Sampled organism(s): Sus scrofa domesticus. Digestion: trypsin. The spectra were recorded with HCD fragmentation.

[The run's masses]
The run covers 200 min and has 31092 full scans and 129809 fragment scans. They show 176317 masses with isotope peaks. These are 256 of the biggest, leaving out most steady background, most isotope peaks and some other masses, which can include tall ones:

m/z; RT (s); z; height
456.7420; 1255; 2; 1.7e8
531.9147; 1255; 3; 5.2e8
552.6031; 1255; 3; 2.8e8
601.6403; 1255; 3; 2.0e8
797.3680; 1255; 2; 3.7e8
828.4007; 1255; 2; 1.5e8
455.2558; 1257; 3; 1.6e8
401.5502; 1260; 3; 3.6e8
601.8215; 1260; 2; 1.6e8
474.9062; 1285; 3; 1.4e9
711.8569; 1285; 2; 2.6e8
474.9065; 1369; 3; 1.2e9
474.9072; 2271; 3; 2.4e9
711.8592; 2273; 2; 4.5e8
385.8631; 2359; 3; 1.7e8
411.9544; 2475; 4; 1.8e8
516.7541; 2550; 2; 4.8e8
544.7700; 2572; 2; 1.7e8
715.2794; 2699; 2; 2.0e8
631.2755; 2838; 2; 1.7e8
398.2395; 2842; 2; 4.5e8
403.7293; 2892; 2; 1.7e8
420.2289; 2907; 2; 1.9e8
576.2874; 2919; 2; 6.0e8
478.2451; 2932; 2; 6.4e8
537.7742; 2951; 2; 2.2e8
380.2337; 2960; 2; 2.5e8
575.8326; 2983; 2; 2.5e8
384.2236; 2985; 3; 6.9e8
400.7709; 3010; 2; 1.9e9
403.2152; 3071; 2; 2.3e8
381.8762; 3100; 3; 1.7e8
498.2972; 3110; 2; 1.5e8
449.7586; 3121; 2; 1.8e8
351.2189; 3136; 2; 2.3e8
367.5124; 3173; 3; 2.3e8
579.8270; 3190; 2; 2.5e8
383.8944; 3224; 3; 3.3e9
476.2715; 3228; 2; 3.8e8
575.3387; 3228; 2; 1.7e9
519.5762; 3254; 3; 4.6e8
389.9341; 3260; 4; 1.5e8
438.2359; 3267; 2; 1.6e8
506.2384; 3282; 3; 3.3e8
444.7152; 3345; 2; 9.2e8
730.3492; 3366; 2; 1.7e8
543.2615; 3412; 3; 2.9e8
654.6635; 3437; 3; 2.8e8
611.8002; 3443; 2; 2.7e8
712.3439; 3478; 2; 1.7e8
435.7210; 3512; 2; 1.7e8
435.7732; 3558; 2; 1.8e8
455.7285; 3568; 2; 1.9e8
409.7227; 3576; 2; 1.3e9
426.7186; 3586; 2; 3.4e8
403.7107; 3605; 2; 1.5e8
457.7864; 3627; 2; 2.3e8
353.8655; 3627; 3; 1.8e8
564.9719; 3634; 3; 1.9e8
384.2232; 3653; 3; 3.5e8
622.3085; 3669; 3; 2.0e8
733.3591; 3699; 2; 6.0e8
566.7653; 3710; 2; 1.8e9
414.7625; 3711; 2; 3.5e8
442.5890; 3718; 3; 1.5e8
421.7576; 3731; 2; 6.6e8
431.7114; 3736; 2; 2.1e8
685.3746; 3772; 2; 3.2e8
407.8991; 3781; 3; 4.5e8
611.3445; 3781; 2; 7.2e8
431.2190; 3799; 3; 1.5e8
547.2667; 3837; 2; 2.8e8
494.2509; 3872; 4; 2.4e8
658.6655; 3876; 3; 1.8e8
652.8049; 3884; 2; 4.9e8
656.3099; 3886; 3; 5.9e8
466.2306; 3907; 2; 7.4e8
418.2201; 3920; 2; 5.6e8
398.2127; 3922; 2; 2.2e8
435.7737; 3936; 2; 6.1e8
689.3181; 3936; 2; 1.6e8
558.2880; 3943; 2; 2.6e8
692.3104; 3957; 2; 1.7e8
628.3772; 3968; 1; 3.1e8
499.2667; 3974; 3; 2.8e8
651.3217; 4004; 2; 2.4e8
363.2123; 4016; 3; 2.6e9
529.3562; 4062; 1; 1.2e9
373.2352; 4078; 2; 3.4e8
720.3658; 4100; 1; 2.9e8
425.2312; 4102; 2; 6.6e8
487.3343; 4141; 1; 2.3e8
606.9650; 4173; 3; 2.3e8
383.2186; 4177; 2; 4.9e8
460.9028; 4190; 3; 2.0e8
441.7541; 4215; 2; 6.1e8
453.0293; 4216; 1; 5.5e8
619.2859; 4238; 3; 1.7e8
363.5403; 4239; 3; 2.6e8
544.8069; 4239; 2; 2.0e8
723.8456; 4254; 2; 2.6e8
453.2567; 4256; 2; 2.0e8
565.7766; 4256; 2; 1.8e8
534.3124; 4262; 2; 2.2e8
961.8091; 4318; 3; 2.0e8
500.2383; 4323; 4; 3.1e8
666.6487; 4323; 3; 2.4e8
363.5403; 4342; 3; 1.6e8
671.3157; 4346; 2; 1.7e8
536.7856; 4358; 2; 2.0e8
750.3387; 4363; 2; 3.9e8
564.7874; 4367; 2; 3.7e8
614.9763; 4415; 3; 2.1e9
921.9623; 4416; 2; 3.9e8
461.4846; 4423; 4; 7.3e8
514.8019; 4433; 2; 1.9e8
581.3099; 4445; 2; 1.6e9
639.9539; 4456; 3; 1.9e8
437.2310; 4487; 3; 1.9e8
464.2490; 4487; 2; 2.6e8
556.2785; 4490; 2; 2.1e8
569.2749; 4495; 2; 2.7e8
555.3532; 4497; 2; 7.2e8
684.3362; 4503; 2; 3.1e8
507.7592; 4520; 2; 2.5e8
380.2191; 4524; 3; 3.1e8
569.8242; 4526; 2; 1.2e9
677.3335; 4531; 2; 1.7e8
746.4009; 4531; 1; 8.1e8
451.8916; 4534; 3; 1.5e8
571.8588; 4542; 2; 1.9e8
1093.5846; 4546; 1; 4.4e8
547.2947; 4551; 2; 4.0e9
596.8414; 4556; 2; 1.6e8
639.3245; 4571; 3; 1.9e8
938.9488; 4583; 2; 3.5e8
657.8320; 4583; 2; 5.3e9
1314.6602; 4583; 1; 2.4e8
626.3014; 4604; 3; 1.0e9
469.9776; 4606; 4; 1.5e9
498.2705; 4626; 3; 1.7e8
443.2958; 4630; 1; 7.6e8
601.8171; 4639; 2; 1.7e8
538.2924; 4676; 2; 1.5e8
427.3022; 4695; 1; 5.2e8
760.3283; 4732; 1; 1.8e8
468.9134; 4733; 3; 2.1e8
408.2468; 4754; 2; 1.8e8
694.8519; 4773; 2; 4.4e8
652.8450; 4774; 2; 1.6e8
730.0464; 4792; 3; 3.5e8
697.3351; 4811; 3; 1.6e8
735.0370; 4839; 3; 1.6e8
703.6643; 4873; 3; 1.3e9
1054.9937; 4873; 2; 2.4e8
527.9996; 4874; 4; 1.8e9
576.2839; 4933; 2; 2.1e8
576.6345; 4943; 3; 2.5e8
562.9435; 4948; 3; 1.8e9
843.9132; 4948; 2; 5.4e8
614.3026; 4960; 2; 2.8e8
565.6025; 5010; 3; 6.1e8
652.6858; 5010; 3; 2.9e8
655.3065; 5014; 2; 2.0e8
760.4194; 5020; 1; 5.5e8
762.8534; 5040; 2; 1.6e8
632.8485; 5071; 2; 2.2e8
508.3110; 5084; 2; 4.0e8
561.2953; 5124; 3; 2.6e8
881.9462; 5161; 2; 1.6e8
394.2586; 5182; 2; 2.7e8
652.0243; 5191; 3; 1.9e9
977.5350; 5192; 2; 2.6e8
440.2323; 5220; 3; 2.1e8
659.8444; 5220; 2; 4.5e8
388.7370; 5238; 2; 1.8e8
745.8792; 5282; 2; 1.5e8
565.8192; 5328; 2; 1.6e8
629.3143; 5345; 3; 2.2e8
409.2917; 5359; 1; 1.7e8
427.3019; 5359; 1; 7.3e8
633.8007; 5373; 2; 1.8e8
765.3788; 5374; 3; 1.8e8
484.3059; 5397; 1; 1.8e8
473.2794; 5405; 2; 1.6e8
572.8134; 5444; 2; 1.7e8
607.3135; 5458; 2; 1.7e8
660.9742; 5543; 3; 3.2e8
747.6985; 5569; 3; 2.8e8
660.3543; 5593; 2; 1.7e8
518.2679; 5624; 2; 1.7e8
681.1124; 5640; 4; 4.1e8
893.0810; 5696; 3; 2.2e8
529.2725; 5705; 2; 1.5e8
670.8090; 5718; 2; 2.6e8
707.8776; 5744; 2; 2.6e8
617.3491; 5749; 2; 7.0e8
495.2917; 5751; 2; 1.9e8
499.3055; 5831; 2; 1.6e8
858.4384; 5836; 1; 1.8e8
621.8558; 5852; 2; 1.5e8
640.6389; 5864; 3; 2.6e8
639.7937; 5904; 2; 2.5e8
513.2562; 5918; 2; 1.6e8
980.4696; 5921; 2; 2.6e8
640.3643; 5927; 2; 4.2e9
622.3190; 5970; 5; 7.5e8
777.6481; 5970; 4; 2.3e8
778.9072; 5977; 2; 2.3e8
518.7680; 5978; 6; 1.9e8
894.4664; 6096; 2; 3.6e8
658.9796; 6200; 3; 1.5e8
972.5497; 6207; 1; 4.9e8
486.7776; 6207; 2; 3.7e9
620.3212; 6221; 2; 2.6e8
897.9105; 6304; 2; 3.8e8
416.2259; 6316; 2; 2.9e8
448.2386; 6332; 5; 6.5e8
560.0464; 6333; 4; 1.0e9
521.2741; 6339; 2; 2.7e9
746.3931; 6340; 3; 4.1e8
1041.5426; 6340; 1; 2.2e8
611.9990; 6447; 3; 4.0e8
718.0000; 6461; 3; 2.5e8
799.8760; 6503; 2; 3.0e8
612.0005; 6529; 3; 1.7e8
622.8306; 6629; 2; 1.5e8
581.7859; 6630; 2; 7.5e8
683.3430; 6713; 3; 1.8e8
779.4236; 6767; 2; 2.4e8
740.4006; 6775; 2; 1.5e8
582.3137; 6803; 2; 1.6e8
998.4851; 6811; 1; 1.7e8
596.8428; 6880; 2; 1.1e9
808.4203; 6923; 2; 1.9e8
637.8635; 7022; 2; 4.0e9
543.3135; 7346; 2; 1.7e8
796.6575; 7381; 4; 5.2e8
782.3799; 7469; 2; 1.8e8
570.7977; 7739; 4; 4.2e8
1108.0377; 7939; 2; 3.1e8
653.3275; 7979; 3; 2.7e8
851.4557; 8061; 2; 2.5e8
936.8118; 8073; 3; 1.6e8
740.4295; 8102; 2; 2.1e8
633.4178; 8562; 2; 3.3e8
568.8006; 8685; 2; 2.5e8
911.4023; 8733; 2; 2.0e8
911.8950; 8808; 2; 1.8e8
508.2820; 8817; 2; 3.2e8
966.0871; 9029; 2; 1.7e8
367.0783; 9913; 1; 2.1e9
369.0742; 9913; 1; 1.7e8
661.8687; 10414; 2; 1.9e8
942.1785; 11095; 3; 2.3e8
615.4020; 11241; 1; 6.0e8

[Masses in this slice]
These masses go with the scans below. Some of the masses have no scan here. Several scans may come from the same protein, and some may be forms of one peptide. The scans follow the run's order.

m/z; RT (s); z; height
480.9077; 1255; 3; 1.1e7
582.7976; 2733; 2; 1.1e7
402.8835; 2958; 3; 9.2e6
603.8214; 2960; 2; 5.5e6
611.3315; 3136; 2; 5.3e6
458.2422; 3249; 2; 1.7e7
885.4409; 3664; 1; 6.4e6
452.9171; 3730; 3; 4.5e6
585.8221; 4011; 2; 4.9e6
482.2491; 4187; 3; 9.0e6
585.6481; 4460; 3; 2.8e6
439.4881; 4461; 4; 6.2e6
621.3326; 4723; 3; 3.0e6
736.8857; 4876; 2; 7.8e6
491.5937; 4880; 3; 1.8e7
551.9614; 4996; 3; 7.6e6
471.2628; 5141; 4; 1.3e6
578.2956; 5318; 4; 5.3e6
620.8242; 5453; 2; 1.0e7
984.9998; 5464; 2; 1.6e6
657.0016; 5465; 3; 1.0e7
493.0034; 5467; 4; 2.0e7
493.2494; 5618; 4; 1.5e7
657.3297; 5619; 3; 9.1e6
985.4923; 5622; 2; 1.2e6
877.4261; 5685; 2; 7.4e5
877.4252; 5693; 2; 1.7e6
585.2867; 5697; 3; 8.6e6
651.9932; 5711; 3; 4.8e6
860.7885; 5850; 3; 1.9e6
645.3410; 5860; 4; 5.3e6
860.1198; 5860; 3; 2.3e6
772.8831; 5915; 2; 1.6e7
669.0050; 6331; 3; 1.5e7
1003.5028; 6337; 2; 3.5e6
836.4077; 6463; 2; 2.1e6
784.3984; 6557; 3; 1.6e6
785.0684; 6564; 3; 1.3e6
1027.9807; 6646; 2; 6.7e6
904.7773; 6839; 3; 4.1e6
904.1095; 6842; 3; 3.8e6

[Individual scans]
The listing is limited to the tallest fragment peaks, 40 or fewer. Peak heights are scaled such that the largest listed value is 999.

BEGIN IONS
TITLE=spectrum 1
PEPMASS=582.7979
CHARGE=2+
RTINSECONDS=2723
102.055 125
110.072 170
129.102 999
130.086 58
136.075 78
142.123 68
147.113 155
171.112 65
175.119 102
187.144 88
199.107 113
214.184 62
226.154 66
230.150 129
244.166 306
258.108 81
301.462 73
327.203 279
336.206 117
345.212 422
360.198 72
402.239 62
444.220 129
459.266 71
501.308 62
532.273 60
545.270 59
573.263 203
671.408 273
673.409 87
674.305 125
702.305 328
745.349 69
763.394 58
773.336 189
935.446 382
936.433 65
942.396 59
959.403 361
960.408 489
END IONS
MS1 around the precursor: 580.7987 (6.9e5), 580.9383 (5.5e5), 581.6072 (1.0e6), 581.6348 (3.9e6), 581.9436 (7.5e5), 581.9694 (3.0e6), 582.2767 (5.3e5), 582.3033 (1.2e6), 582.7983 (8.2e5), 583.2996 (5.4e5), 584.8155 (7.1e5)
Best hit: TKGDFDVSAPK (99%)
Source protein: PDZ domain-containing protein (A0A8D1PL61)
Peaks accounted for:
  147.113 y1
  244.166 y2
  402.239 y4
  501.308 y5
  763.394 y7
  935.446 y9
  532.273 y10++
  230.150 b2
  129.102 y1-H2O
  130.086 y1-NH3
  226.154 y2-H2O
  745.349 b7-H2O
Likely interfering peptide: RSAEEEAADLPTKPTK [z=3] - y3 345.212, b4 444.220, b5 573.263, y6 671.408, b6 702.305, b9 959.403

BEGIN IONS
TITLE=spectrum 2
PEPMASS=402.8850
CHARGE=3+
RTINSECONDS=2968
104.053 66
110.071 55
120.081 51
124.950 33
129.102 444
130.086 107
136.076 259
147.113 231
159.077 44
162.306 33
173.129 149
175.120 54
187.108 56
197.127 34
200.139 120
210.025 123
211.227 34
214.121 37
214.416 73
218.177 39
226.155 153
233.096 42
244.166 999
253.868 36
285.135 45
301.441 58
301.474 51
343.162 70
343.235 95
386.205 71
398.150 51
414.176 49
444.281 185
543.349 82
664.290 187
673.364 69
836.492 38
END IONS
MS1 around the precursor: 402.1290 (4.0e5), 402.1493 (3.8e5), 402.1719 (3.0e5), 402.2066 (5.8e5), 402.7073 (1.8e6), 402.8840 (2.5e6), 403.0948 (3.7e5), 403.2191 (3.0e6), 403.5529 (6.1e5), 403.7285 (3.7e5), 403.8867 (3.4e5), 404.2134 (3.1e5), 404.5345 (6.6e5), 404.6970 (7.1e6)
Best hit: AKGEYDVTVPK (99%)
Source protein: PDZ domain-containing protein (A0A8D1PL61)
Peaks accounted for:
  147.113 y1
  244.166 y2
  343.235 y3
  444.281 y4
  543.349 y5
  200.139 b2
  386.205 b4
  664.290 b6
  129.102 y1-H2O
  130.086 y1-NH3
  226.155 y2-H2O
  120.081 b3-H2O++
  197.127 internal VP
  136.076 immonium Y

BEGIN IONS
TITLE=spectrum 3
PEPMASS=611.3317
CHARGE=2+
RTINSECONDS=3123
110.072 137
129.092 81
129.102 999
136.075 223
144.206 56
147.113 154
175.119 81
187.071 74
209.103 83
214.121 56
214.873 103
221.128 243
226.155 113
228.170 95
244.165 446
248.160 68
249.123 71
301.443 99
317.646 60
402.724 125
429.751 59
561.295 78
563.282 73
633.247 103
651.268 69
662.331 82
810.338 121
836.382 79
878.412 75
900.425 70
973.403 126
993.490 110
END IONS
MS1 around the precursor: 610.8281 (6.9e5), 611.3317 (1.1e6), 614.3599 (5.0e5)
Best hit: VKGDYDVTVPK picked at isotope +1 (99%)
Source protein: PDZ domain-containing protein (A0A8D1PL61)
Peaks accounted for:
  147.113 y1
  244.165 y2
  993.490 y9
  561.295 y10++
  228.170 b2
  563.282 b5
  129.102 y1-H2O
  226.155 y2-H2O
  136.075 immonium Y

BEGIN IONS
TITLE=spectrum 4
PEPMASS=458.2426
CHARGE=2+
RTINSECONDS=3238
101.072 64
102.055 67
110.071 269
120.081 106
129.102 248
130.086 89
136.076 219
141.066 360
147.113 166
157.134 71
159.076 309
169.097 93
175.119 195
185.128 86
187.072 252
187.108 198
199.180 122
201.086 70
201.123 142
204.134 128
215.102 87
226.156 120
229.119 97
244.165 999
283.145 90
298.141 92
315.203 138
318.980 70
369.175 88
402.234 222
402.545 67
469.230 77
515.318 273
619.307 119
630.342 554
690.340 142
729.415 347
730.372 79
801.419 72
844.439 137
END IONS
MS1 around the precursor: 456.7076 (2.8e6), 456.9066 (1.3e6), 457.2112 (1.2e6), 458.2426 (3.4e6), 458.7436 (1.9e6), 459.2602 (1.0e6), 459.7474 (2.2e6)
Best hit: ADVDLSAPK (99%)
Source protein: PDZ domain-containing protein (A0A8D1PL61)
Peaks accounted for:
  147.113 y1
  244.165 y2
  315.203 y3
  402.234 y4
  515.318 y5
  630.342 y6
  729.415 y7
  844.439 y8
  187.072 b2
  129.102 y1-H2O
  130.086 y1-NH3
  226.156 y2-H2O
  159.076 a2
  169.097 internal AP
  187.108 internal DV-CO
  201.123 internal LS
  215.102 internal DV
  229.119 internal DL

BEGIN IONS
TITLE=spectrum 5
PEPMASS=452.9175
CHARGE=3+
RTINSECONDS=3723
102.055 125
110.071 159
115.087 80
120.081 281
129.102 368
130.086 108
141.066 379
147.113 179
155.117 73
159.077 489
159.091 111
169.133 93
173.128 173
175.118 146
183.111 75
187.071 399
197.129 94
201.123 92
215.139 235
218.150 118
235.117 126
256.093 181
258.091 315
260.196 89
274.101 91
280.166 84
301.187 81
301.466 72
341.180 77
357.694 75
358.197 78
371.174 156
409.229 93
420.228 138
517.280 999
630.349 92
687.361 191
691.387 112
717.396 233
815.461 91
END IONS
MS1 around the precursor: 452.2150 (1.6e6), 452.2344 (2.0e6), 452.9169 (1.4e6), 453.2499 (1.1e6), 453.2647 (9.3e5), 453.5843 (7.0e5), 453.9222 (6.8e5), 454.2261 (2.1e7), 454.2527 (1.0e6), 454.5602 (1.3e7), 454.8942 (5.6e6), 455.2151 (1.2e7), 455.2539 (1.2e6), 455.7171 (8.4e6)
Best hit: LEGELKGPSLDAK (90%)
Source protein: PDZ domain-containing protein (A0A8D1PL61)
Peaks accounted for:
  147.113 y1
  218.150 y2
  630.349 y6
  687.361 y7
  815.461 y8
  129.102 y1-H2O
  130.086 y1-NH3
  201.123 y2-NH3
  215.139 a2
  102.055 immonium E

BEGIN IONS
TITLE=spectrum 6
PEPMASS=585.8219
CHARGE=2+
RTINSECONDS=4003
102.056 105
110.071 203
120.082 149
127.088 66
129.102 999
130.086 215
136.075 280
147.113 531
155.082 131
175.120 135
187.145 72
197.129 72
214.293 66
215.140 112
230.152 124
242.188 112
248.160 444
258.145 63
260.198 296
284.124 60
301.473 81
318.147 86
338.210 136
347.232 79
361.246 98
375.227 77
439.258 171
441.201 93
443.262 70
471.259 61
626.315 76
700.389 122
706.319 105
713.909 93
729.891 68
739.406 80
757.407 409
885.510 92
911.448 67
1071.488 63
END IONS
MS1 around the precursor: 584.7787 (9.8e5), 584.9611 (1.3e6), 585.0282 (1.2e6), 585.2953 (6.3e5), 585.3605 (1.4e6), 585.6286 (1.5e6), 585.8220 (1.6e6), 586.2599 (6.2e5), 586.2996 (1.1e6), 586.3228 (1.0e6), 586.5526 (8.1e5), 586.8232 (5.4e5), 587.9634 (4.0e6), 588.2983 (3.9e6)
Best hit: GDLKGPEVDIK (50%); or GDLKGPEVDLK (50%)
I/L variants: identical fragment masses.
Source protein: PDZ domain-containing protein (A0A8D1PL61)
Fragments explained for the leading candidate:
  147.113 y1
  260.198 y2
  375.227 y3
  700.389 y6
  757.407 y7
  885.510 y8
  443.262 y8++
  471.259 b5
  911.448 b9
  129.102 y1-H2O
  130.086 y1-NH3
  242.188 y2-H2O
  739.406 y7-H2O
  258.145 a3
  284.124 internal GPE
  441.201 internal PEVD
  102.056 immonium E

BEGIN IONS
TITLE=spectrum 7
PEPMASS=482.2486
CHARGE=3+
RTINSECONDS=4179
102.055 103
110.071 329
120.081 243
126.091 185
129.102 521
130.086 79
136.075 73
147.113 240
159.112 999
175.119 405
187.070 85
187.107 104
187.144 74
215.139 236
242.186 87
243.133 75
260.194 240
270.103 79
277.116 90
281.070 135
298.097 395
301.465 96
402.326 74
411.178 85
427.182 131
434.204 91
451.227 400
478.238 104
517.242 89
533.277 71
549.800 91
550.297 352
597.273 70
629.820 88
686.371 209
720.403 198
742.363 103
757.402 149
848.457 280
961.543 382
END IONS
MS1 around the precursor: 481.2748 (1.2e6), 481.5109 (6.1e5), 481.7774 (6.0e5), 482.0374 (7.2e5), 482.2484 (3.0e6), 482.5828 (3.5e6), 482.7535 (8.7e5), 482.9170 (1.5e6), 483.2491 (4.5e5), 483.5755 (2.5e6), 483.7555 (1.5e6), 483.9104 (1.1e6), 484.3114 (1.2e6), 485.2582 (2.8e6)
Best hit: IEGEMKAPDVDIK (90%)
Source protein: PDZ domain-containing protein (A0A8D1PL61)
Peaks accounted for:
  147.113 y1
  260.194 y2
  686.371 y6
  757.402 y7
  243.133 b2
  129.102 y1-H2O
  130.086 y1-NH3
  242.186 y2-H2O
  215.139 a2
  102.055 immonium E

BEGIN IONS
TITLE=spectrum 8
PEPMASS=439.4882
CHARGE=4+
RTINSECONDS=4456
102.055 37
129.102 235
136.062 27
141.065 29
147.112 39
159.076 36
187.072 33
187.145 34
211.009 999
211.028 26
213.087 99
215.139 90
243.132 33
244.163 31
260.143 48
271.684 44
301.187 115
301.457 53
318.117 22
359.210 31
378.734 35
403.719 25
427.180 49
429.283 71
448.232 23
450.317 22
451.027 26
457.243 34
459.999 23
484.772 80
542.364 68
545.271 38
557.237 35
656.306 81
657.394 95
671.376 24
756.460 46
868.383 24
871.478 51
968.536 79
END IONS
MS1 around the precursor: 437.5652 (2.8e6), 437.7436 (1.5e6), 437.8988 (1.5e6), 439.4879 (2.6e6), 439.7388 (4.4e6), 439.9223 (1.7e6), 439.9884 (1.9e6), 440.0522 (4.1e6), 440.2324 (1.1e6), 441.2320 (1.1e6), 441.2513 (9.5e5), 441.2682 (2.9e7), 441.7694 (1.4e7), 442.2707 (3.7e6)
Best hit: IEGEMKVPDVDIKGPK (99%)
Source protein: PDZ domain-containing protein (A0A8D1PL61)
Peaks accounted for:
  147.112 y1
  244.163 y2
  301.187 y3
  429.283 y4
  542.364 y5
  271.684 y5++
  657.394 y6
  756.460 y7
  378.734 y7++
  871.478 y8
  968.536 y9
  484.772 y9++
  243.132 b2
  129.102 y1-H2O
  215.139 a2
  359.210 internal MKV
  427.180 internal PDVD
  102.055 immonium E

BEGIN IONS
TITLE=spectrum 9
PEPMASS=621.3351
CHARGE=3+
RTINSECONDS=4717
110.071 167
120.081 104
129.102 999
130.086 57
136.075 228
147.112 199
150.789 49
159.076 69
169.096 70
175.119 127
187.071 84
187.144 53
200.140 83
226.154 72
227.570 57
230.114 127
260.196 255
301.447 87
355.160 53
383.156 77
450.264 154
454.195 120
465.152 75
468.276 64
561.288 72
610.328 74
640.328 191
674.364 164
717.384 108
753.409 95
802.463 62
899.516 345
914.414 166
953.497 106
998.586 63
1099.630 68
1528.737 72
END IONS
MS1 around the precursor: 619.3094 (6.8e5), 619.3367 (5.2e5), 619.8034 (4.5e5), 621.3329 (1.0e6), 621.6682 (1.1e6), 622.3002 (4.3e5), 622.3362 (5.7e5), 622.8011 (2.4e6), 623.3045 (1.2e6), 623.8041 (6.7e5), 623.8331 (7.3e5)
Against scan 2, this peptide measures about 655.35 Da heavier. The peaks in common include scan 2's b2 and y1. Shifted by that mass: scan 2's y2 to 899.516 (y8 here), y3 to 998.586 (y9 here), y4 to 1099.630 (y10 here).
Best hit: AKGEYDVTVPKLEGDLK (99%)
Source protein: PDZ domain-containing protein (A0A8D1PL61)
Peaks accounted for:
  147.112 y1
  260.196 y2
  561.288 y5
  674.364 y6
  802.463 y7
  899.516 y8
  450.264 y8++
  998.586 y9
  1099.630 y10
  200.140 b2
  129.102 y1-H2O
  130.086 y1-NH3
  640.328 internal PKLEGD
  136.075 immonium Y

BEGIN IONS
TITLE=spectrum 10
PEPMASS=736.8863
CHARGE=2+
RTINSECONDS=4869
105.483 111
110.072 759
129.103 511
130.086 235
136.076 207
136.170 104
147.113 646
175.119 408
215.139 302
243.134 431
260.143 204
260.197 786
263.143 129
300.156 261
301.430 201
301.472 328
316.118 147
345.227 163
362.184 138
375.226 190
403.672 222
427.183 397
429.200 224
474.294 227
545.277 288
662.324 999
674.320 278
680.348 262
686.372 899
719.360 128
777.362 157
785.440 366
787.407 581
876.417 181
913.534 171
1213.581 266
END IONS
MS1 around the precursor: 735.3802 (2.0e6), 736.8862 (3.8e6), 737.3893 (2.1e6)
Against scan 8, the neutral mass is about 282.17 Da lighter. The peaks in common include that scan's b2 and y1. Shifted by that mass: scan 8's y5 to 260.197 (y2 here), y6 to 375.226 (y3 here), y7 to 474.294 (y4 here), y9 to 686.372 (y6 here).
Best hit: IEGEMKVPDVDIK (99%)
Source protein: PDZ domain-containing protein (A0A8D1PL61)
Peaks accounted for:
  147.113 y1
  260.197 y2
  375.226 y3
  474.294 y4
  686.372 y6
  785.440 y7
  913.534 y8
  680.348 y12++
  243.134 b2
  300.156 b3
  429.200 b4
  787.407 b7
  1213.581 b11
  129.103 y1-H2O
  130.086 y1-NH3
  215.139 a2
  260.143 internal MK
  427.183 internal PDVD

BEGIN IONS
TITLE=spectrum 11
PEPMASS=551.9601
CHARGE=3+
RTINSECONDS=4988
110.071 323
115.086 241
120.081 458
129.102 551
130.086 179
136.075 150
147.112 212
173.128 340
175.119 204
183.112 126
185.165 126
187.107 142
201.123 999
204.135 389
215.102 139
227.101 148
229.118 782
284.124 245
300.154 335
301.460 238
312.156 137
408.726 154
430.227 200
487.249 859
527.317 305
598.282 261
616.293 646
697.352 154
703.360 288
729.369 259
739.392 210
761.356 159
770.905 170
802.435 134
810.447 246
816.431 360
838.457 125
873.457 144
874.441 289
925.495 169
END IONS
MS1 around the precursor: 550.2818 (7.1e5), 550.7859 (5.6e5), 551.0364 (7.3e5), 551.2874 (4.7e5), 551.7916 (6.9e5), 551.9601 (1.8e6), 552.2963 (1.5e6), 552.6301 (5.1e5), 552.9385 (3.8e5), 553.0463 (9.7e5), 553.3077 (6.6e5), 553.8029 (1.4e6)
Best hit: VDIKAPDVSLEGPEGK (99%)
Source protein: PDZ domain-containing protein (A0A8D1PL61)
Peaks accounted for:
  147.112 y1
  204.135 y2
  430.227 y4
  487.249 y5
  616.293 y6
  729.369 y7
  215.102 b2
  527.317 b5
  739.392 b7
  838.457 b8
  925.495 b9
  129.102 y1-H2O
  130.086 y1-NH3
  598.282 y6-H2O
  187.107 a2
  284.124 internal APD
  300.154 internal LEG
  312.156 internal PDV

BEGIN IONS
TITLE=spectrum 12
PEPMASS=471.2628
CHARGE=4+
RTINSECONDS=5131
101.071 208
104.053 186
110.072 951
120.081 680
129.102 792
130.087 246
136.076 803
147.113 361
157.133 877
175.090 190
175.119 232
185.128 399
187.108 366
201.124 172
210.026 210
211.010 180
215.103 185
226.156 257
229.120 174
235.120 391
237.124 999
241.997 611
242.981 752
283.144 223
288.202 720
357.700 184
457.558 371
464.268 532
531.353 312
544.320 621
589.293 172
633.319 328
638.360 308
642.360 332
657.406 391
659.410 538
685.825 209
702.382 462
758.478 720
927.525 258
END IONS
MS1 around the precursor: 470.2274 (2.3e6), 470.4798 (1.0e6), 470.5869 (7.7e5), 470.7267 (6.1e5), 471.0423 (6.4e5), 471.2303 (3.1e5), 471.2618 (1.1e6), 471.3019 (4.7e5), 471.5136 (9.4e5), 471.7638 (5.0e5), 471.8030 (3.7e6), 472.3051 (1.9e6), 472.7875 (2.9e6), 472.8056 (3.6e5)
Best hit: IKGEVDVDVPKLEGDLR (90%)
Source protein: PDZ domain-containing protein (A0A8D1PL61)
Peaks accounted for:
  175.119 y1
  288.202 y2
  589.293 y5
  702.382 y6
  927.525 y8
  464.268 y8++
  638.360 b12-H2O++

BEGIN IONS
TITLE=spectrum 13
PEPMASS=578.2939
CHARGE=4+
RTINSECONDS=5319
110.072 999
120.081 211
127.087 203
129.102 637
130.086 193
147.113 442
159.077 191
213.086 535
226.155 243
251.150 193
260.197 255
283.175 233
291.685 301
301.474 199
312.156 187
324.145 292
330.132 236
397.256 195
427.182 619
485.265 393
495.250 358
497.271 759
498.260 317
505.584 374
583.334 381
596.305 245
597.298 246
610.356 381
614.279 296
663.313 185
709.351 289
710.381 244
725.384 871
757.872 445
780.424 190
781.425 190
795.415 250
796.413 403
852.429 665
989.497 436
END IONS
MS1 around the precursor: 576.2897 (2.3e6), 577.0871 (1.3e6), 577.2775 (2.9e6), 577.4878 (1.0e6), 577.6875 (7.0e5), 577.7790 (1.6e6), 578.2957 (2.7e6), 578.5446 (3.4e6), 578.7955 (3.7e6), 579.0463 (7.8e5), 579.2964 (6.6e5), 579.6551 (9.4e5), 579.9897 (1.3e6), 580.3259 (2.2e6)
Best hit: GPKVDIDAPDVDVHGPDWHLK (99%)
Source protein: PDZ domain-containing protein (A0A8D1PL61)
Peaks accounted for:
  147.113 y1
  260.197 y2
  397.256 y3
  583.334 y4
  795.415 y6
  852.429 y7
  989.497 y8
  495.250 y8++
  709.351 y12++
  757.872 y13++
  505.584 y13+++
  283.175 b3
  497.271 b5
  610.356 b6
  725.384 b7
  796.413 b8
  129.102 y1-H2O
  130.086 y1-NH3
  127.087 a2
  213.086 internal PD
  226.155 internal PK
  251.150 internal HL
  312.156 internal PDV
  324.145 internal WH
  330.132 internal DVD
  427.182 internal PDVD
  663.313 internal PDVDVH
  110.072 immonium H

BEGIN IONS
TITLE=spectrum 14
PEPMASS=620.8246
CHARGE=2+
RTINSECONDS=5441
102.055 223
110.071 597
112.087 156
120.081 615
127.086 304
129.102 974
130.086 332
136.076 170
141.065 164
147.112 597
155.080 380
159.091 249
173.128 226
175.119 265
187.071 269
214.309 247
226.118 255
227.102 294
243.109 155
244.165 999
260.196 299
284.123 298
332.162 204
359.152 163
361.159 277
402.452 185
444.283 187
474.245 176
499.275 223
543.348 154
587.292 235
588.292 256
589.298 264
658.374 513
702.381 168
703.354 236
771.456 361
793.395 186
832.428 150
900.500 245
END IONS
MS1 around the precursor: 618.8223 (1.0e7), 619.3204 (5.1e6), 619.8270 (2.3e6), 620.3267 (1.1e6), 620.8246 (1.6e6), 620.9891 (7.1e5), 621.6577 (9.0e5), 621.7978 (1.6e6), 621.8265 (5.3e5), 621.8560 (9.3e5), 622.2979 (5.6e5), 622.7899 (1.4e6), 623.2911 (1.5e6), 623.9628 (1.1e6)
Best hit: GEGPELDVSLPK (99%)
Source protein: PDZ domain-containing protein (A0A8D1PL61)
Peaks accounted for:
  147.112 y1
  244.165 y2
  444.283 y4
  543.348 y5
  658.374 y6
  771.456 y7
  900.500 y8
  499.275 y9++
  187.071 b2
  129.102 y1-H2O
  130.086 y1-NH3
  284.123 internal EGP
  102.055 immonium E

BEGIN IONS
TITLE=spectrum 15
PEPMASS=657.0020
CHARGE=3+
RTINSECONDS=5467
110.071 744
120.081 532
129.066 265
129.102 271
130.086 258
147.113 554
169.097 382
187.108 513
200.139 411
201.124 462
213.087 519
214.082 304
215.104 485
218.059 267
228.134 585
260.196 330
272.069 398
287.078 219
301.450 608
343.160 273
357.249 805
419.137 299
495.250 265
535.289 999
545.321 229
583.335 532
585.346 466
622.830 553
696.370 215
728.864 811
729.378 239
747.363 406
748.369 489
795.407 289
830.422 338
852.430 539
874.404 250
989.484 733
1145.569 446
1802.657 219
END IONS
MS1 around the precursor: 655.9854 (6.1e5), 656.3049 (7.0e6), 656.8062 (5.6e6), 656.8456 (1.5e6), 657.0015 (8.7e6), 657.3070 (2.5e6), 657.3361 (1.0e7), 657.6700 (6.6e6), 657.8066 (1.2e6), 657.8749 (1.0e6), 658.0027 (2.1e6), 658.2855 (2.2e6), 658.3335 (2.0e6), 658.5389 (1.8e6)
Best hit: VDINAPDVGVHGPDWHLK (99%)
Source protein: PDZ domain-containing protein (A0A8D1PL61)
Peaks accounted for:
  147.113 y1
  260.196 y2
  583.335 y4
  795.407 y6
  852.430 y7
  989.484 y8
  495.250 y8++
  1145.569 y10
  622.830 y11++
  728.864 y13++
  215.104 b2
  129.102 y1-H2O
  130.086 y1-NH3
  187.108 a2
  169.097 internal AP
  200.139 internal IN-CO
  213.087 internal PD
  228.134 internal IN
  343.160 internal DIN
  110.071 immonium H

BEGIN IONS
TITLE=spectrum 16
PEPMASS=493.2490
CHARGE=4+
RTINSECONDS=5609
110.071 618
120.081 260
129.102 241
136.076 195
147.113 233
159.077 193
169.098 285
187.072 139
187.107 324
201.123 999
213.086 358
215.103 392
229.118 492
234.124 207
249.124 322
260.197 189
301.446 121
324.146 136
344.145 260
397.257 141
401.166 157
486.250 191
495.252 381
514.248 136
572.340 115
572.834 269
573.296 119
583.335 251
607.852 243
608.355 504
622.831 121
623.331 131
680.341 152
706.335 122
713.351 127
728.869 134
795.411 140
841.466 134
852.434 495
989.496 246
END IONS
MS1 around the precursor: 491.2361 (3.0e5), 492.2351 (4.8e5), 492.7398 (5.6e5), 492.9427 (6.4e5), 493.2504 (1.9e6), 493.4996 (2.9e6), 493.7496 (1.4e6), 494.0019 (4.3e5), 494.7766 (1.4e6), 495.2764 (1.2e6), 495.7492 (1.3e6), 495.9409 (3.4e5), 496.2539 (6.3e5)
Best hit: VDIDAPDVGVHGPDWHLK (99%)
Source protein: PDZ domain-containing protein (A0A8D1PL61)
Peaks accounted for:
  147.113 y1
  260.197 y2
  397.257 y3
  583.335 y4
  795.411 y6
  852.434 y7
  989.496 y8
  495.252 y8++
  573.296 y10++
  622.831 y11++
  680.341 y12++
  728.869 y13++
  486.250 y13+++
  215.103 b2
  514.248 b5
  129.102 y1-H2O
  187.107 a2
  159.077 internal DA-CO
  169.098 internal AP
  187.072 internal DA
  201.123 internal DI-CO
  213.086 internal PD
  229.118 internal DI
  324.146 internal WH
  344.145 internal DID
  110.071 immonium H
  623.331 y11++ M+1

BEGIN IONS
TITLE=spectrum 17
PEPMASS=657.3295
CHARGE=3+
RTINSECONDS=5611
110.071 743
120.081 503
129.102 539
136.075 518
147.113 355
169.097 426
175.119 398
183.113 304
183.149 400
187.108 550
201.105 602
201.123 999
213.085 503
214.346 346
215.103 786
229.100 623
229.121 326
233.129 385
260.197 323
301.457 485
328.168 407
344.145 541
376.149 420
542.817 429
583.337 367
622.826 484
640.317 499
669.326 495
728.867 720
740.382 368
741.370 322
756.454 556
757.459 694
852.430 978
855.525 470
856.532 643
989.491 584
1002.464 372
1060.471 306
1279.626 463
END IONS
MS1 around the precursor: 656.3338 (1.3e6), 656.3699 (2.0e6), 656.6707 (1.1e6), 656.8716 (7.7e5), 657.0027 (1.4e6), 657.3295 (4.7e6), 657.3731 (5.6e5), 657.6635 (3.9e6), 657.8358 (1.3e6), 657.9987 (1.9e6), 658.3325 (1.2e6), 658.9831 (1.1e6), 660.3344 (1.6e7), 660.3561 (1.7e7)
The same neutral mass as scan 16, at another charge and at about the same time. Recurring here: that scan's b2, y1, y2, y4, y7, y8, y11++ and y13++.
Best hit: VDIDAPDVGVHGPDWHLK (90%)
Source protein: PDZ domain-containing protein (A0A8D1PL61)
Peaks accounted for:
  147.113 y1
  260.197 y2
  583.337 y4
  852.430 y7
  989.491 y8
  622.826 y11++
  728.867 y13++
  215.103 b2
  129.102 y1-H2O
  187.108 a2
  344.145 internal DID
  110.071 immonium H

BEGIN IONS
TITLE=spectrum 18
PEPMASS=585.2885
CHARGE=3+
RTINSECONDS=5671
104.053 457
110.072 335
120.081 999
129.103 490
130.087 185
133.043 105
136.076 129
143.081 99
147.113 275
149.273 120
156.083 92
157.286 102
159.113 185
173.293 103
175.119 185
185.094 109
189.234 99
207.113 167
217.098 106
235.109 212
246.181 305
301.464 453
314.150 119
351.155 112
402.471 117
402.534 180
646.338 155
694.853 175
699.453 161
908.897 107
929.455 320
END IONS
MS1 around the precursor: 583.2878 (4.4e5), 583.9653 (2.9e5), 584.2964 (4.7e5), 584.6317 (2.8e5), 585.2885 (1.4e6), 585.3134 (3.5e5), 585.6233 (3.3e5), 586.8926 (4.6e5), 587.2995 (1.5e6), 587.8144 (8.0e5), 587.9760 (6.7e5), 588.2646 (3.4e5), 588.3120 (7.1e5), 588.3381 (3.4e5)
Best hit: FSMPSFKGEGPEVDVK (90%)
Source protein: PDZ domain-containing protein (A0A8D1PL61)
Peaks accounted for:
  147.113 y1
  246.181 y2
  929.455 y9
  646.338 y12++
  694.853 y13++
  235.109 b2
  129.103 y1-H2O
  130.087 y1-NH3
  217.098 b2-H2O
  207.113 a2
  185.094 internal PS
  104.053 immonium M
  120.081 immonium F

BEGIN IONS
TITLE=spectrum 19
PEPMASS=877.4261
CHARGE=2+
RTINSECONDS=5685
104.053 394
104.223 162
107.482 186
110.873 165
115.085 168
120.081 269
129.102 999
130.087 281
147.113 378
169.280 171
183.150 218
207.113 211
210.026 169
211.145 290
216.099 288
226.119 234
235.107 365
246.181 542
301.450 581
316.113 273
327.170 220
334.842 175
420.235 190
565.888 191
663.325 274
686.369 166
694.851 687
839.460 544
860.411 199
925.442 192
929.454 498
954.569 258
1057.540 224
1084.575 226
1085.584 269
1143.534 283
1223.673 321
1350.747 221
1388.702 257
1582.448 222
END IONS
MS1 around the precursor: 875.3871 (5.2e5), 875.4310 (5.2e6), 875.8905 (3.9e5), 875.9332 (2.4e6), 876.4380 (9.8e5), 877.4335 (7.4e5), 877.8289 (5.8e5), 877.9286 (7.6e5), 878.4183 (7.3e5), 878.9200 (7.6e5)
The same neutral mass as scan 18, at another charge and at about the same time. Recurring here: that scan's b2, y1, y2, y9 and y13++.
Best hit: FSMPSFKGEGPEVDVK (90%)
Source protein: PDZ domain-containing protein (A0A8D1PL61)
Peaks accounted for:
  147.113 y1
  246.181 y2
  686.369 y6
  929.454 y9
  1057.540 y10
  1388.702 y13
  694.851 y13++
  235.107 b2
  129.102 y1-H2O
  130.087 y1-NH3
  207.113 a2
  104.053 immonium M
  120.081 immonium F

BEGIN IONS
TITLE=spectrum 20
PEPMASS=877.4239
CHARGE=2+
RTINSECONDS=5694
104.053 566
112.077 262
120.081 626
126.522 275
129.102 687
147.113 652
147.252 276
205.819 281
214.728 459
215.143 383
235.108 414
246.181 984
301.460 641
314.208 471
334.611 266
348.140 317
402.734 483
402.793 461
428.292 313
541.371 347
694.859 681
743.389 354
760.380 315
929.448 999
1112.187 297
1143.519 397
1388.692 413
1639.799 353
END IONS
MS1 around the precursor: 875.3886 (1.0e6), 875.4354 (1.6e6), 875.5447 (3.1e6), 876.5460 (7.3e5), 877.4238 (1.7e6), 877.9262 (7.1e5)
Same precursor as scan 19 and at about the same time. The peaks in common include scan 19's b2, y1, y2, y9, y13 and y13++.
Best hit: FSMPSFKGEGPEVDVK (90%)
Source protein: PDZ domain-containing protein (A0A8D1PL61)
Peaks accounted for:
  147.113 y1
  246.181 y2
  743.389 y7
  929.448 y9
  1388.692 y13
  694.859 y13++
  760.380 y14++
  235.108 b2
  129.102 y1-H2O
  348.140 b3-H2O
  104.053 immonium M
  120.081 immonium F

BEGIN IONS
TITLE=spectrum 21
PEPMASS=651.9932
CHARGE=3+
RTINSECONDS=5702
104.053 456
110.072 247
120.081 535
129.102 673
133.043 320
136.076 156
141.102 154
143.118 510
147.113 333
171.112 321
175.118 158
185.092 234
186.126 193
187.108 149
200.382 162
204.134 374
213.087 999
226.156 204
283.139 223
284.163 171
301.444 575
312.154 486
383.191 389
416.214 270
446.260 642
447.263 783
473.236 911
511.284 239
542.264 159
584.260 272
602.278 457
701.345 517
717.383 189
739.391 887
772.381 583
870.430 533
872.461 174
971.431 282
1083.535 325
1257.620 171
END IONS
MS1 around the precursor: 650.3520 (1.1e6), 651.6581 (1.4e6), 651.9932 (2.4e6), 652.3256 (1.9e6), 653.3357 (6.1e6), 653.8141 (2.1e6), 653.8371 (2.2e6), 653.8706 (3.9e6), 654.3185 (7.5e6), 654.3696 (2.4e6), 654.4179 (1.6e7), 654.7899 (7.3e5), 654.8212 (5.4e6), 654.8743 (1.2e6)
Best hit: GPKLDVEMPDVAVEGPDGK picked at isotope +1 (99%)
Source protein: PDZ domain-containing protein (A0A8D1PL61)
Peaks accounted for:
  147.113 y1
  204.134 y2
  416.214 y4
  473.236 y5
  602.278 y6
  701.345 y7
  772.381 y8
  1083.535 y11
  542.264 y11++
  511.284 b5
  739.391 b7
  870.430 b8
  129.102 y1-H2O
  187.108 y2-NH3
  584.260 y6-H2O
  143.118 internal VA-CO
  171.112 internal VA
  185.092 internal PD-CO
  213.087 internal PD
  226.156 internal PK
  312.154 internal PDV
  383.191 internal PDVA
  104.053 immonium M

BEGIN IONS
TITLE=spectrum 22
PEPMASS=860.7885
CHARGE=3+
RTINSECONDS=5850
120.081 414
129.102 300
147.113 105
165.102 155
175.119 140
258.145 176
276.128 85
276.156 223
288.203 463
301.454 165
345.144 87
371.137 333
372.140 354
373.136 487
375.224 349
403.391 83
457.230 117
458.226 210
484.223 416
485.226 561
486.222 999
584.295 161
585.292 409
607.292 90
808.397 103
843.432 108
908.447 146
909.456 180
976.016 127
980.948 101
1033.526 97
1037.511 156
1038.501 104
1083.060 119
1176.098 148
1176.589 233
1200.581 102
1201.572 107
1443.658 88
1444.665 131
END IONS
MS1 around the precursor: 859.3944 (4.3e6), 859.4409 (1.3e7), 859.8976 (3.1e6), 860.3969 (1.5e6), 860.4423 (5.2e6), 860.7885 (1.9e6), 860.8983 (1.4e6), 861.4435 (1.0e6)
Best hit: VKGEVDASVPELEGDLRGPQVDIR picked at isotope +2 (90%)
Source protein: PDZ domain-containing protein (A0A8D1PL61)
Peaks accounted for:
  175.119 y1
  288.203 y2
  976.016 y18++
  1033.526 y19++
  1083.060 y20++
  1176.098 y22++
  1176.589 y22++ M+1

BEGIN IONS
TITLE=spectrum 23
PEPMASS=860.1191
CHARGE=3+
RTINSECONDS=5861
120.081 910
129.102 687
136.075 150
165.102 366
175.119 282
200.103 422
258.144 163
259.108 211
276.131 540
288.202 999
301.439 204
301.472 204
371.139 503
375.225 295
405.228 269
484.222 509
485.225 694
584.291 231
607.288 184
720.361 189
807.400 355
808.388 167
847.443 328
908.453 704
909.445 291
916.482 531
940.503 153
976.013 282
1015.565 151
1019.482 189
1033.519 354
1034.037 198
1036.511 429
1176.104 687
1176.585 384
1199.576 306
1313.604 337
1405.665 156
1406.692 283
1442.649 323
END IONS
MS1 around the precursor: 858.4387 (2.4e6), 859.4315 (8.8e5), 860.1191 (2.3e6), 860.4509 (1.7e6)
Best hit: VKGEVDASVPELEGDLRGPQVDIR (90%)
Source protein: PDZ domain-containing protein (A0A8D1PL61)
Peaks accounted for:
  175.119 y1
  288.202 y2
  847.443 y15++
  940.503 y17++
  976.013 y18++
  1033.519 y19++
  1176.104 y22++
  258.144 internal ASV

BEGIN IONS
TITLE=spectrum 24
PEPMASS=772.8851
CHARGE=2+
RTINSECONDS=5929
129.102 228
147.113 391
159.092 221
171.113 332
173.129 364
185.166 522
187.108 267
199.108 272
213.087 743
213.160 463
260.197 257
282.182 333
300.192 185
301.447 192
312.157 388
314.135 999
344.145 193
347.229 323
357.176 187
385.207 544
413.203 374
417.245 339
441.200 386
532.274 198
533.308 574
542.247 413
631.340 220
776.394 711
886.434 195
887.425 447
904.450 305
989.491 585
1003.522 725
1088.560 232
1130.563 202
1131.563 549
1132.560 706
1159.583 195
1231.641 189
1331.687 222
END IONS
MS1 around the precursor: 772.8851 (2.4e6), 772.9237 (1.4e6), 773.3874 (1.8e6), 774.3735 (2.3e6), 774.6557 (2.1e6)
Best hit: TPDVEVQGADWSLK (99%)
Source protein: PDZ domain-containing protein (A0A8D1PL61)
Peaks accounted for:
  147.113 y1
  260.197 y2
  347.229 y3
  533.308 y4
  776.394 y7
  904.450 y8
  1003.522 y9
  1132.560 y10
  1231.641 y11
  199.108 b2
  314.135 b3
  413.203 b4
  542.247 b5
  129.102 y1-H2O
  887.425 y8-NH3
  171.113 a2
  385.207 a4
  213.087 internal PD
  312.157 internal PDV
  344.145 internal DVE
  357.176 internal EVQ
  441.200 internal PDVE
  159.092 immonium W

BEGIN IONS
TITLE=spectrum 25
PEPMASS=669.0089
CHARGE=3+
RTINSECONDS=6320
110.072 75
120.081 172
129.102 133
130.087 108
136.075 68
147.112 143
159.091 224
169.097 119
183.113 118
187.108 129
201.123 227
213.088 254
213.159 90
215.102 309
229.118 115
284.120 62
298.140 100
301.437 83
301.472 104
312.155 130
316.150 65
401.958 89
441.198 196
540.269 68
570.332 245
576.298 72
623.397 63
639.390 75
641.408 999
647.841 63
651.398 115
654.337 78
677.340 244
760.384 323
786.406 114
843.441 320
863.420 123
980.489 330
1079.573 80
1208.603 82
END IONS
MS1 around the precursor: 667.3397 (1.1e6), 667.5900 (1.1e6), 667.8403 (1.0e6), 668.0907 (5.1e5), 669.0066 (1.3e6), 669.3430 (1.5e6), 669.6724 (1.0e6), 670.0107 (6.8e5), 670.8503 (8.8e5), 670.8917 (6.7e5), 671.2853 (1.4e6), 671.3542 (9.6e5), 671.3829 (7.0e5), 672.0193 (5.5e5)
Best hit: VDISAPDVEVHGPEWNLK (90%)
Source protein: PDZ domain-containing protein (A0A8D1PL61)
Peaks accounted for:
  147.112 y1
  786.406 y6
  843.441 y7
  980.489 y8
  1079.573 y9
  1208.603 y10
  654.337 y11++
  760.384 y13++
  215.102 b2
  129.102 y1-H2O
  130.087 y1-NH3
  187.108 a2
  298.140 internal DIS-H2O
  312.155 internal PDV
  316.150 internal DIS
  441.198 internal PDVE
  110.072 immonium H
  159.091 immonium W

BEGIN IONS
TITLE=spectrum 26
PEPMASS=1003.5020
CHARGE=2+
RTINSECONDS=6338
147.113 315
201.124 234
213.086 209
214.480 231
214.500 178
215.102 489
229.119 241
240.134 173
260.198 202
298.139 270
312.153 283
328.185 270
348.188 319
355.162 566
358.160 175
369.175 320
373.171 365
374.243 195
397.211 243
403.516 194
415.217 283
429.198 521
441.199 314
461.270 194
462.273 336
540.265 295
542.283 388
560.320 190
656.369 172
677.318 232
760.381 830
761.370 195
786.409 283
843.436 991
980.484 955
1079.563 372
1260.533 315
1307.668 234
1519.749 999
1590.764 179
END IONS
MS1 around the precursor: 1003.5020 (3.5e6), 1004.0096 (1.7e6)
Best hit: VDISAPDVEVHGPEWNLK picked at isotope +1 (99%)
Source protein: PDZ domain-containing protein (A0A8D1PL61)
Peaks accounted for:
  147.113 y1
  260.198 y2
  374.243 y3
  560.320 y4
  786.409 y6
  843.436 y7
  980.484 y8
  1079.563 y9
  1307.668 y11
  1519.749 y13
  760.381 y13++
  1590.764 y14
  215.102 b2
  328.185 b3
  415.217 b4
  397.211 b4-H2O
  201.124 internal IS
  213.086 internal PD
  229.119 internal DI
  312.153 internal PDV
  441.199 internal PDVE
  540.265 internal PDVEV

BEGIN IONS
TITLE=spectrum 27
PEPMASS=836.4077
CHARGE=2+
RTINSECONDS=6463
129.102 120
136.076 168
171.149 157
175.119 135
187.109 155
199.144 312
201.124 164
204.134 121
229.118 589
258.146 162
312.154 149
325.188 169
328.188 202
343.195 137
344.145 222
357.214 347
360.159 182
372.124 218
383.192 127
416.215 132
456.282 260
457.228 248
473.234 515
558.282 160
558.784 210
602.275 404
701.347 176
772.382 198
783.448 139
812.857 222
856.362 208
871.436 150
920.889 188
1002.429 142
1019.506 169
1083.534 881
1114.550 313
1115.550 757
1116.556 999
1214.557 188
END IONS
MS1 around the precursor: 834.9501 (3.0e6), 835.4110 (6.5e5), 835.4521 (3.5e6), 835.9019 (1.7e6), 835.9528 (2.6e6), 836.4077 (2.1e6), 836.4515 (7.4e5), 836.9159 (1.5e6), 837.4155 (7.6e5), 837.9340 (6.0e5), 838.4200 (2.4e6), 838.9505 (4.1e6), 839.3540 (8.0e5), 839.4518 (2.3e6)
Best hit: LDVEMPDVAVEGPDGK picked at isotope +1 (90%)
Source protein: PDZ domain-containing protein (A0A8D1PL61)
Peaks accounted for:
  204.134 y2
  416.215 y4
  473.234 y5
  602.275 y6
  701.347 y7
  772.382 y8
  871.436 y9
  1083.534 y11
  1214.557 y12
  229.118 b2
  328.188 b3
  457.228 b4
  129.102 y1-H2O
  187.109 y2-NH3
  201.124 a2
  312.154 internal PDV
  344.145 internal DVE
  360.159 internal VEM
  383.192 internal PDVA

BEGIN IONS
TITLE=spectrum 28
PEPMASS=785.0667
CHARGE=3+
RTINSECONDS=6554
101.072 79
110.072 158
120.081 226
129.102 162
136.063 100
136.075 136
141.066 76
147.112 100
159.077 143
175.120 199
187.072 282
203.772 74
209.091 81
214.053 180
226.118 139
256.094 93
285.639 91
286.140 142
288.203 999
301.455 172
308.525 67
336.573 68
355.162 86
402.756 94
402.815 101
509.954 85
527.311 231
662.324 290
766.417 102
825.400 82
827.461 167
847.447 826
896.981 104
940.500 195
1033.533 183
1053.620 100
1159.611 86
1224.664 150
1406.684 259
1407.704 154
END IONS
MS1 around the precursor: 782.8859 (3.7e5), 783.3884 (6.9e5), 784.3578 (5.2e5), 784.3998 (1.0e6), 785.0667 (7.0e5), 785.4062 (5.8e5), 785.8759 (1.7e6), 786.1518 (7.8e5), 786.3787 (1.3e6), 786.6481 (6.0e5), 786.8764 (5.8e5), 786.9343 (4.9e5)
Best hit: GEVDASVPELEGDLRGPQVDIR picked at isotope +2 (90%)
Source protein: PDZ domain-containing protein (A0A8D1PL61)
Peaks accounted for:
  175.120 y1
  288.203 y2
  1053.620 y9
  527.311 y9++
  847.447 y15++
  896.981 y16++
  940.500 y17++
  1033.533 y19++
  187.072 b2
  286.140 b3
  766.417 y7-H2O
  159.077 a2
  226.118 internal PQ
  101.072 immonium Q

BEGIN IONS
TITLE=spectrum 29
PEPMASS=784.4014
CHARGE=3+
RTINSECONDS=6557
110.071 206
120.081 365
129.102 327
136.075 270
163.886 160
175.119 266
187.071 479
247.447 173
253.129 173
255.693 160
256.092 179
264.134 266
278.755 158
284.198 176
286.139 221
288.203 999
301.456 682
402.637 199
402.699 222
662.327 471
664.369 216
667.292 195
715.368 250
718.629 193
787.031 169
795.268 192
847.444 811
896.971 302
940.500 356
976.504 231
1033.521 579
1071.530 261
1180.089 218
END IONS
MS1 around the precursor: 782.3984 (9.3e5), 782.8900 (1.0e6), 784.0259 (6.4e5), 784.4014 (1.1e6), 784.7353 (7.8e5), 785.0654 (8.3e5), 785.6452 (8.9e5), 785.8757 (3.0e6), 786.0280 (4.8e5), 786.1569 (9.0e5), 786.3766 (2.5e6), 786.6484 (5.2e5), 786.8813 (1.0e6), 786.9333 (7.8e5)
Against scan 23, the neutral mass is about 227.15 Da lighter. Shared peaks include that scan's y1, y2, y15++, y17++ and y19++.
Best hit: GEVDASVPELEGDLRGPQVDIR (90%)
Source protein: PDZ domain-containing protein (A0A8D1PL61)
Peaks accounted for:
  175.119 y1
  288.203 y2
  847.444 y15++
  896.971 y16++
  940.500 y17++
  1033.521 y19++
  187.071 b2
  286.139 b3

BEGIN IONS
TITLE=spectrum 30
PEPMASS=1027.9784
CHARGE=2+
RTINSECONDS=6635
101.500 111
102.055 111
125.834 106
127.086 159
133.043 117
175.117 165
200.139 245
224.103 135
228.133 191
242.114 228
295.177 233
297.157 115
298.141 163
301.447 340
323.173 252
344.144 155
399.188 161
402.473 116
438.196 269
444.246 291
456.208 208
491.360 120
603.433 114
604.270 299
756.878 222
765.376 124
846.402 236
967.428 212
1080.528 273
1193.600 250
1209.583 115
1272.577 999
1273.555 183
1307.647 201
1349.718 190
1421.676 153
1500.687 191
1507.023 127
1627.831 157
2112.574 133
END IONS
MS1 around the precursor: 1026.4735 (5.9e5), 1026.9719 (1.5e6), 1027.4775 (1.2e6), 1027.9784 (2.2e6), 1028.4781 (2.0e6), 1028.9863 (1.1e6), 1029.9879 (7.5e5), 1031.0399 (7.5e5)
Best hit: GPSVDVEVPDVDLEC(cam)PEAK (90%)
Source protein: PDZ domain-containing protein (A0A8D1PL61)
Peaks accounted for:
  444.246 y4
  604.270 y5
  846.402 y7
  1272.577 y11
  1500.687 y13
  242.114 b3
  456.208 b5
  200.139 y2-H2O
  224.103 b3-H2O
  323.173 b4-H2O
  438.196 b5-H2O
  765.376 b8-H2O
  127.086 a2
  298.141 internal PEA
  344.144 internal DVE
  399.188 internal PSVD
  102.055 immonium E
  133.043 immonium C(cam)

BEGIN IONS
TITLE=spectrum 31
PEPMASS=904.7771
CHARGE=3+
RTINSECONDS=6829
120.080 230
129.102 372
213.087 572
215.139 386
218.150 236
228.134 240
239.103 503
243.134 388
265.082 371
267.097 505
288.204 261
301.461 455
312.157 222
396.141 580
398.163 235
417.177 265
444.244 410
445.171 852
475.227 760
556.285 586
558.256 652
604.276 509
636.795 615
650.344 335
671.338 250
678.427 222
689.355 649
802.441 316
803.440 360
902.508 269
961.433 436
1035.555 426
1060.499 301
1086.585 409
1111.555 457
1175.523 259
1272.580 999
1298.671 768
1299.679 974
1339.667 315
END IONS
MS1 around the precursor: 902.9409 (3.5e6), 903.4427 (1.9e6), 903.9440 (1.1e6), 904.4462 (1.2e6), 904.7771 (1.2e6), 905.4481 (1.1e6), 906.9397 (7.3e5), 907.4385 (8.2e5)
Best hit: LEGDLKGPSVDVEVPDVDLEC(cam)PEAK picked at isotope +2 (90%)
Source protein: PDZ domain-containing protein (A0A8D1PL61)
Peaks accounted for:
  218.150 y2
  444.244 y4
  604.276 y5
  961.433 y8
  1060.499 y9
  1175.523 y10
  1272.580 y11
  636.795 y11++
  243.134 b2
  1111.555 b11
  556.285 b11++
  1339.667 b13
  129.102 y1-H2O
  215.139 a2
  312.157 internal VPD

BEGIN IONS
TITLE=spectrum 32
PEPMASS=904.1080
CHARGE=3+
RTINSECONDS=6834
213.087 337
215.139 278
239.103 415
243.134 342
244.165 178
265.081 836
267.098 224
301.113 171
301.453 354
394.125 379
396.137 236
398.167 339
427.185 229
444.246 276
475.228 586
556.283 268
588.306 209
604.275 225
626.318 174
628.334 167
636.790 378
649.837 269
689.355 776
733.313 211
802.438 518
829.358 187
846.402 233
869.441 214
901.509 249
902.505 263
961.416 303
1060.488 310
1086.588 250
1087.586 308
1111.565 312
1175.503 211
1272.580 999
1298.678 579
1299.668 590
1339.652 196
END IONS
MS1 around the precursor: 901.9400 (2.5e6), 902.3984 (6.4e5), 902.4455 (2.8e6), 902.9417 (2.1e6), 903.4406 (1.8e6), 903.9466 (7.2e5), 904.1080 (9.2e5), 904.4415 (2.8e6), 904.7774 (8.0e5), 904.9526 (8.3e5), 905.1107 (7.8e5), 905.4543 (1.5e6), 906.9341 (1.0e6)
Relative to scan 30, the neutral mass is about 655.36 Da heavier. Recurring here: that scan's y4, y5, y7 and y11. Moved by the same mass: that scan's b5 to 1111.565 (b11 here).
Best hit: LEGDLKGPSVDVEVPDVDLEC(cam)PEAK (90%)
Source protein: PDZ domain-containing protein (A0A8D1PL61)
Peaks accounted for:
  444.246 y4
  604.275 y5
  733.313 y6
  846.402 y7
  961.416 y8
  1060.488 y9
  1175.503 y10
  1272.580 y11
  636.790 y11++
  243.134 b2
  1111.565 b11
  556.283 b11++
  1339.652 b13
  215.139 a2

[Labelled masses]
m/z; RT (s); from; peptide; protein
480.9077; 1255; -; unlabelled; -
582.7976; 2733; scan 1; TKGDFDVSAPK; PDZ domain-containing protein (A0A8D1PL61)
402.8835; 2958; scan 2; AKGEYDVTVPK; PDZ domain-containing protein (A0A8D1PL61)
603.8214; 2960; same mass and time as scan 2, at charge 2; AKGEYDVTVPK; PDZ domain-containing protein (A0A8D1PL61)
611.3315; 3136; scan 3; VKGDYDVTVPK picked at isotope +1; PDZ domain-containing protein (A0A8D1PL61)
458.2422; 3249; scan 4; ADVDLSAPK; PDZ domain-containing protein (A0A8D1PL61)
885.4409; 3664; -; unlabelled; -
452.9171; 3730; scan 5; LEGELKGPSLDAK; PDZ domain-containing protein (A0A8D1PL61)
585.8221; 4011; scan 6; GDLKGPEVDIK (I or L uncertain); PDZ domain-containing protein (A0A8D1PL61)
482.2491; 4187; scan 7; IEGEMKAPDVDIK; PDZ domain-containing protein (A0A8D1PL61)
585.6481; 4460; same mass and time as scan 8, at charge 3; IEGEMKVPDVDIKGPK; PDZ domain-containing protein (A0A8D1PL61)
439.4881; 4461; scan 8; IEGEMKVPDVDIKGPK; PDZ domain-containing protein (A0A8D1PL61)
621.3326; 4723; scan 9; AKGEYDVTVPKLEGDLK; PDZ domain-containing protein (A0A8D1PL61)
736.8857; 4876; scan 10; IEGEMKVPDVDIK; PDZ domain-containing protein (A0A8D1PL61)
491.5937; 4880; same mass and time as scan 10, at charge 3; IEGEMKVPDVDIK; PDZ domain-containing protein (A0A8D1PL61)
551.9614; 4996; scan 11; VDIKAPDVSLEGPEGK; PDZ domain-containing protein (A0A8D1PL61)
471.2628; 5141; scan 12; IKGEVDVDVPKLEGDLR; PDZ domain-containing protein (A0A8D1PL61)
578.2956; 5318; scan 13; GPKVDIDAPDVDVHGPDWHLK; PDZ domain-containing protein (A0A8D1PL61)
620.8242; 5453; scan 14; GEGPELDVSLPK; PDZ domain-containing protein (A0A8D1PL61)
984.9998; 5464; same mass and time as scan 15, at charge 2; VDINAPDVGVHGPDWHLK; PDZ domain-containing protein (A0A8D1PL61)
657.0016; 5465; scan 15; VDINAPDVGVHGPDWHLK; PDZ domain-containing protein (A0A8D1PL61)
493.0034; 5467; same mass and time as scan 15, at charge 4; VDINAPDVGVHGPDWHLK; PDZ domain-containing protein (A0A8D1PL61)
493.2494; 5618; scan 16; VDIDAPDVGVHGPDWHLK; PDZ domain-containing protein (A0A8D1PL61)
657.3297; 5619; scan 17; VDIDAPDVGVHGPDWHLK; PDZ domain-containing protein (A0A8D1PL61)
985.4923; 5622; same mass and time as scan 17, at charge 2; VDIDAPDVGVHGPDWHLK; PDZ domain-containing protein (A0A8D1PL61)
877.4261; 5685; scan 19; FSMPSFKGEGPEVDVK; PDZ domain-containing protein (A0A8D1PL61)
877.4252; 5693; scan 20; FSMPSFKGEGPEVDVK; PDZ domain-containing protein (A0A8D1PL61)
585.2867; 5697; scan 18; FSMPSFKGEGPEVDVK; PDZ domain-containing protein (A0A8D1PL61)
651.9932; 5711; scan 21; GPKLDVEMPDVAVEGPDGK picked at isotope +1; PDZ domain-containing protein (A0A8D1PL61)
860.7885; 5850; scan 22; VKGEVDASVPELEGDLRGPQVDIR picked at isotope +2; PDZ domain-containing protein (A0A8D1PL61)
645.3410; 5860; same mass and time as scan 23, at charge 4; VKGEVDASVPELEGDLRGPQVDIR; PDZ domain-containing protein (A0A8D1PL61)
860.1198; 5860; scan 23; VKGEVDASVPELEGDLRGPQVDIR; PDZ domain-containing protein (A0A8D1PL61)
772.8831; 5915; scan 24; TPDVEVQGADWSLK; PDZ domain-containing protein (A0A8D1PL61)
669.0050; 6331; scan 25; VDISAPDVEVHGPEWNLK; PDZ domain-containing protein (A0A8D1PL61)
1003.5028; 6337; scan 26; VDISAPDVEVHGPEWNLK picked at isotope +1; PDZ domain-containing protein (A0A8D1PL61)
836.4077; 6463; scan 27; LDVEMPDVAVEGPDGK picked at isotope +1; PDZ domain-containing protein (A0A8D1PL61)
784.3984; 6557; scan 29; GEVDASVPELEGDLRGPQVDIR; PDZ domain-containing protein (A0A8D1PL61)
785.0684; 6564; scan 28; GEVDASVPELEGDLRGPQVDIR picked at isotope +2; PDZ domain-containing protein (A0A8D1PL61)
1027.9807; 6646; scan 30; GPSVDVEVPDVDLEC(cam)PEAK; PDZ domain-containing protein (A0A8D1PL61)
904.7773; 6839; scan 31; LEGDLKGPSVDVEVPDVDLEC(cam)PEAK picked at isotope +2; PDZ domain-containing protein (A0A8D1PL61)
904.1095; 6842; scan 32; LEGDLKGPSVDVEVPDVDLEC(cam)PEAK; PDZ domain-containing protein (A0A8D1PL61)

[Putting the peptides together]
- Scans 1, 2, 3, 4, 5, 6, 7, 8, 9, 10, 11, 12, 13, 14, 15, 16, 17, 18, 19, 20, 21, 22, 23, 24, 25, 26, 27, 28, 29, 30, 31 and 32: 25 peptides of PDZ domain-containing protein (A0A8D1PL61). These scans cover residues 861-878, 962-978, 982-999, 1015-1035, 1094-1106, 1114-1127, 1136-1151, 1222-1255, 1352-1362, 1420-1435, 1723-1733, 1750-1767, 2053-2076, 2138-2162, 2322-2364 and 2396-2412 of its 5620 residues.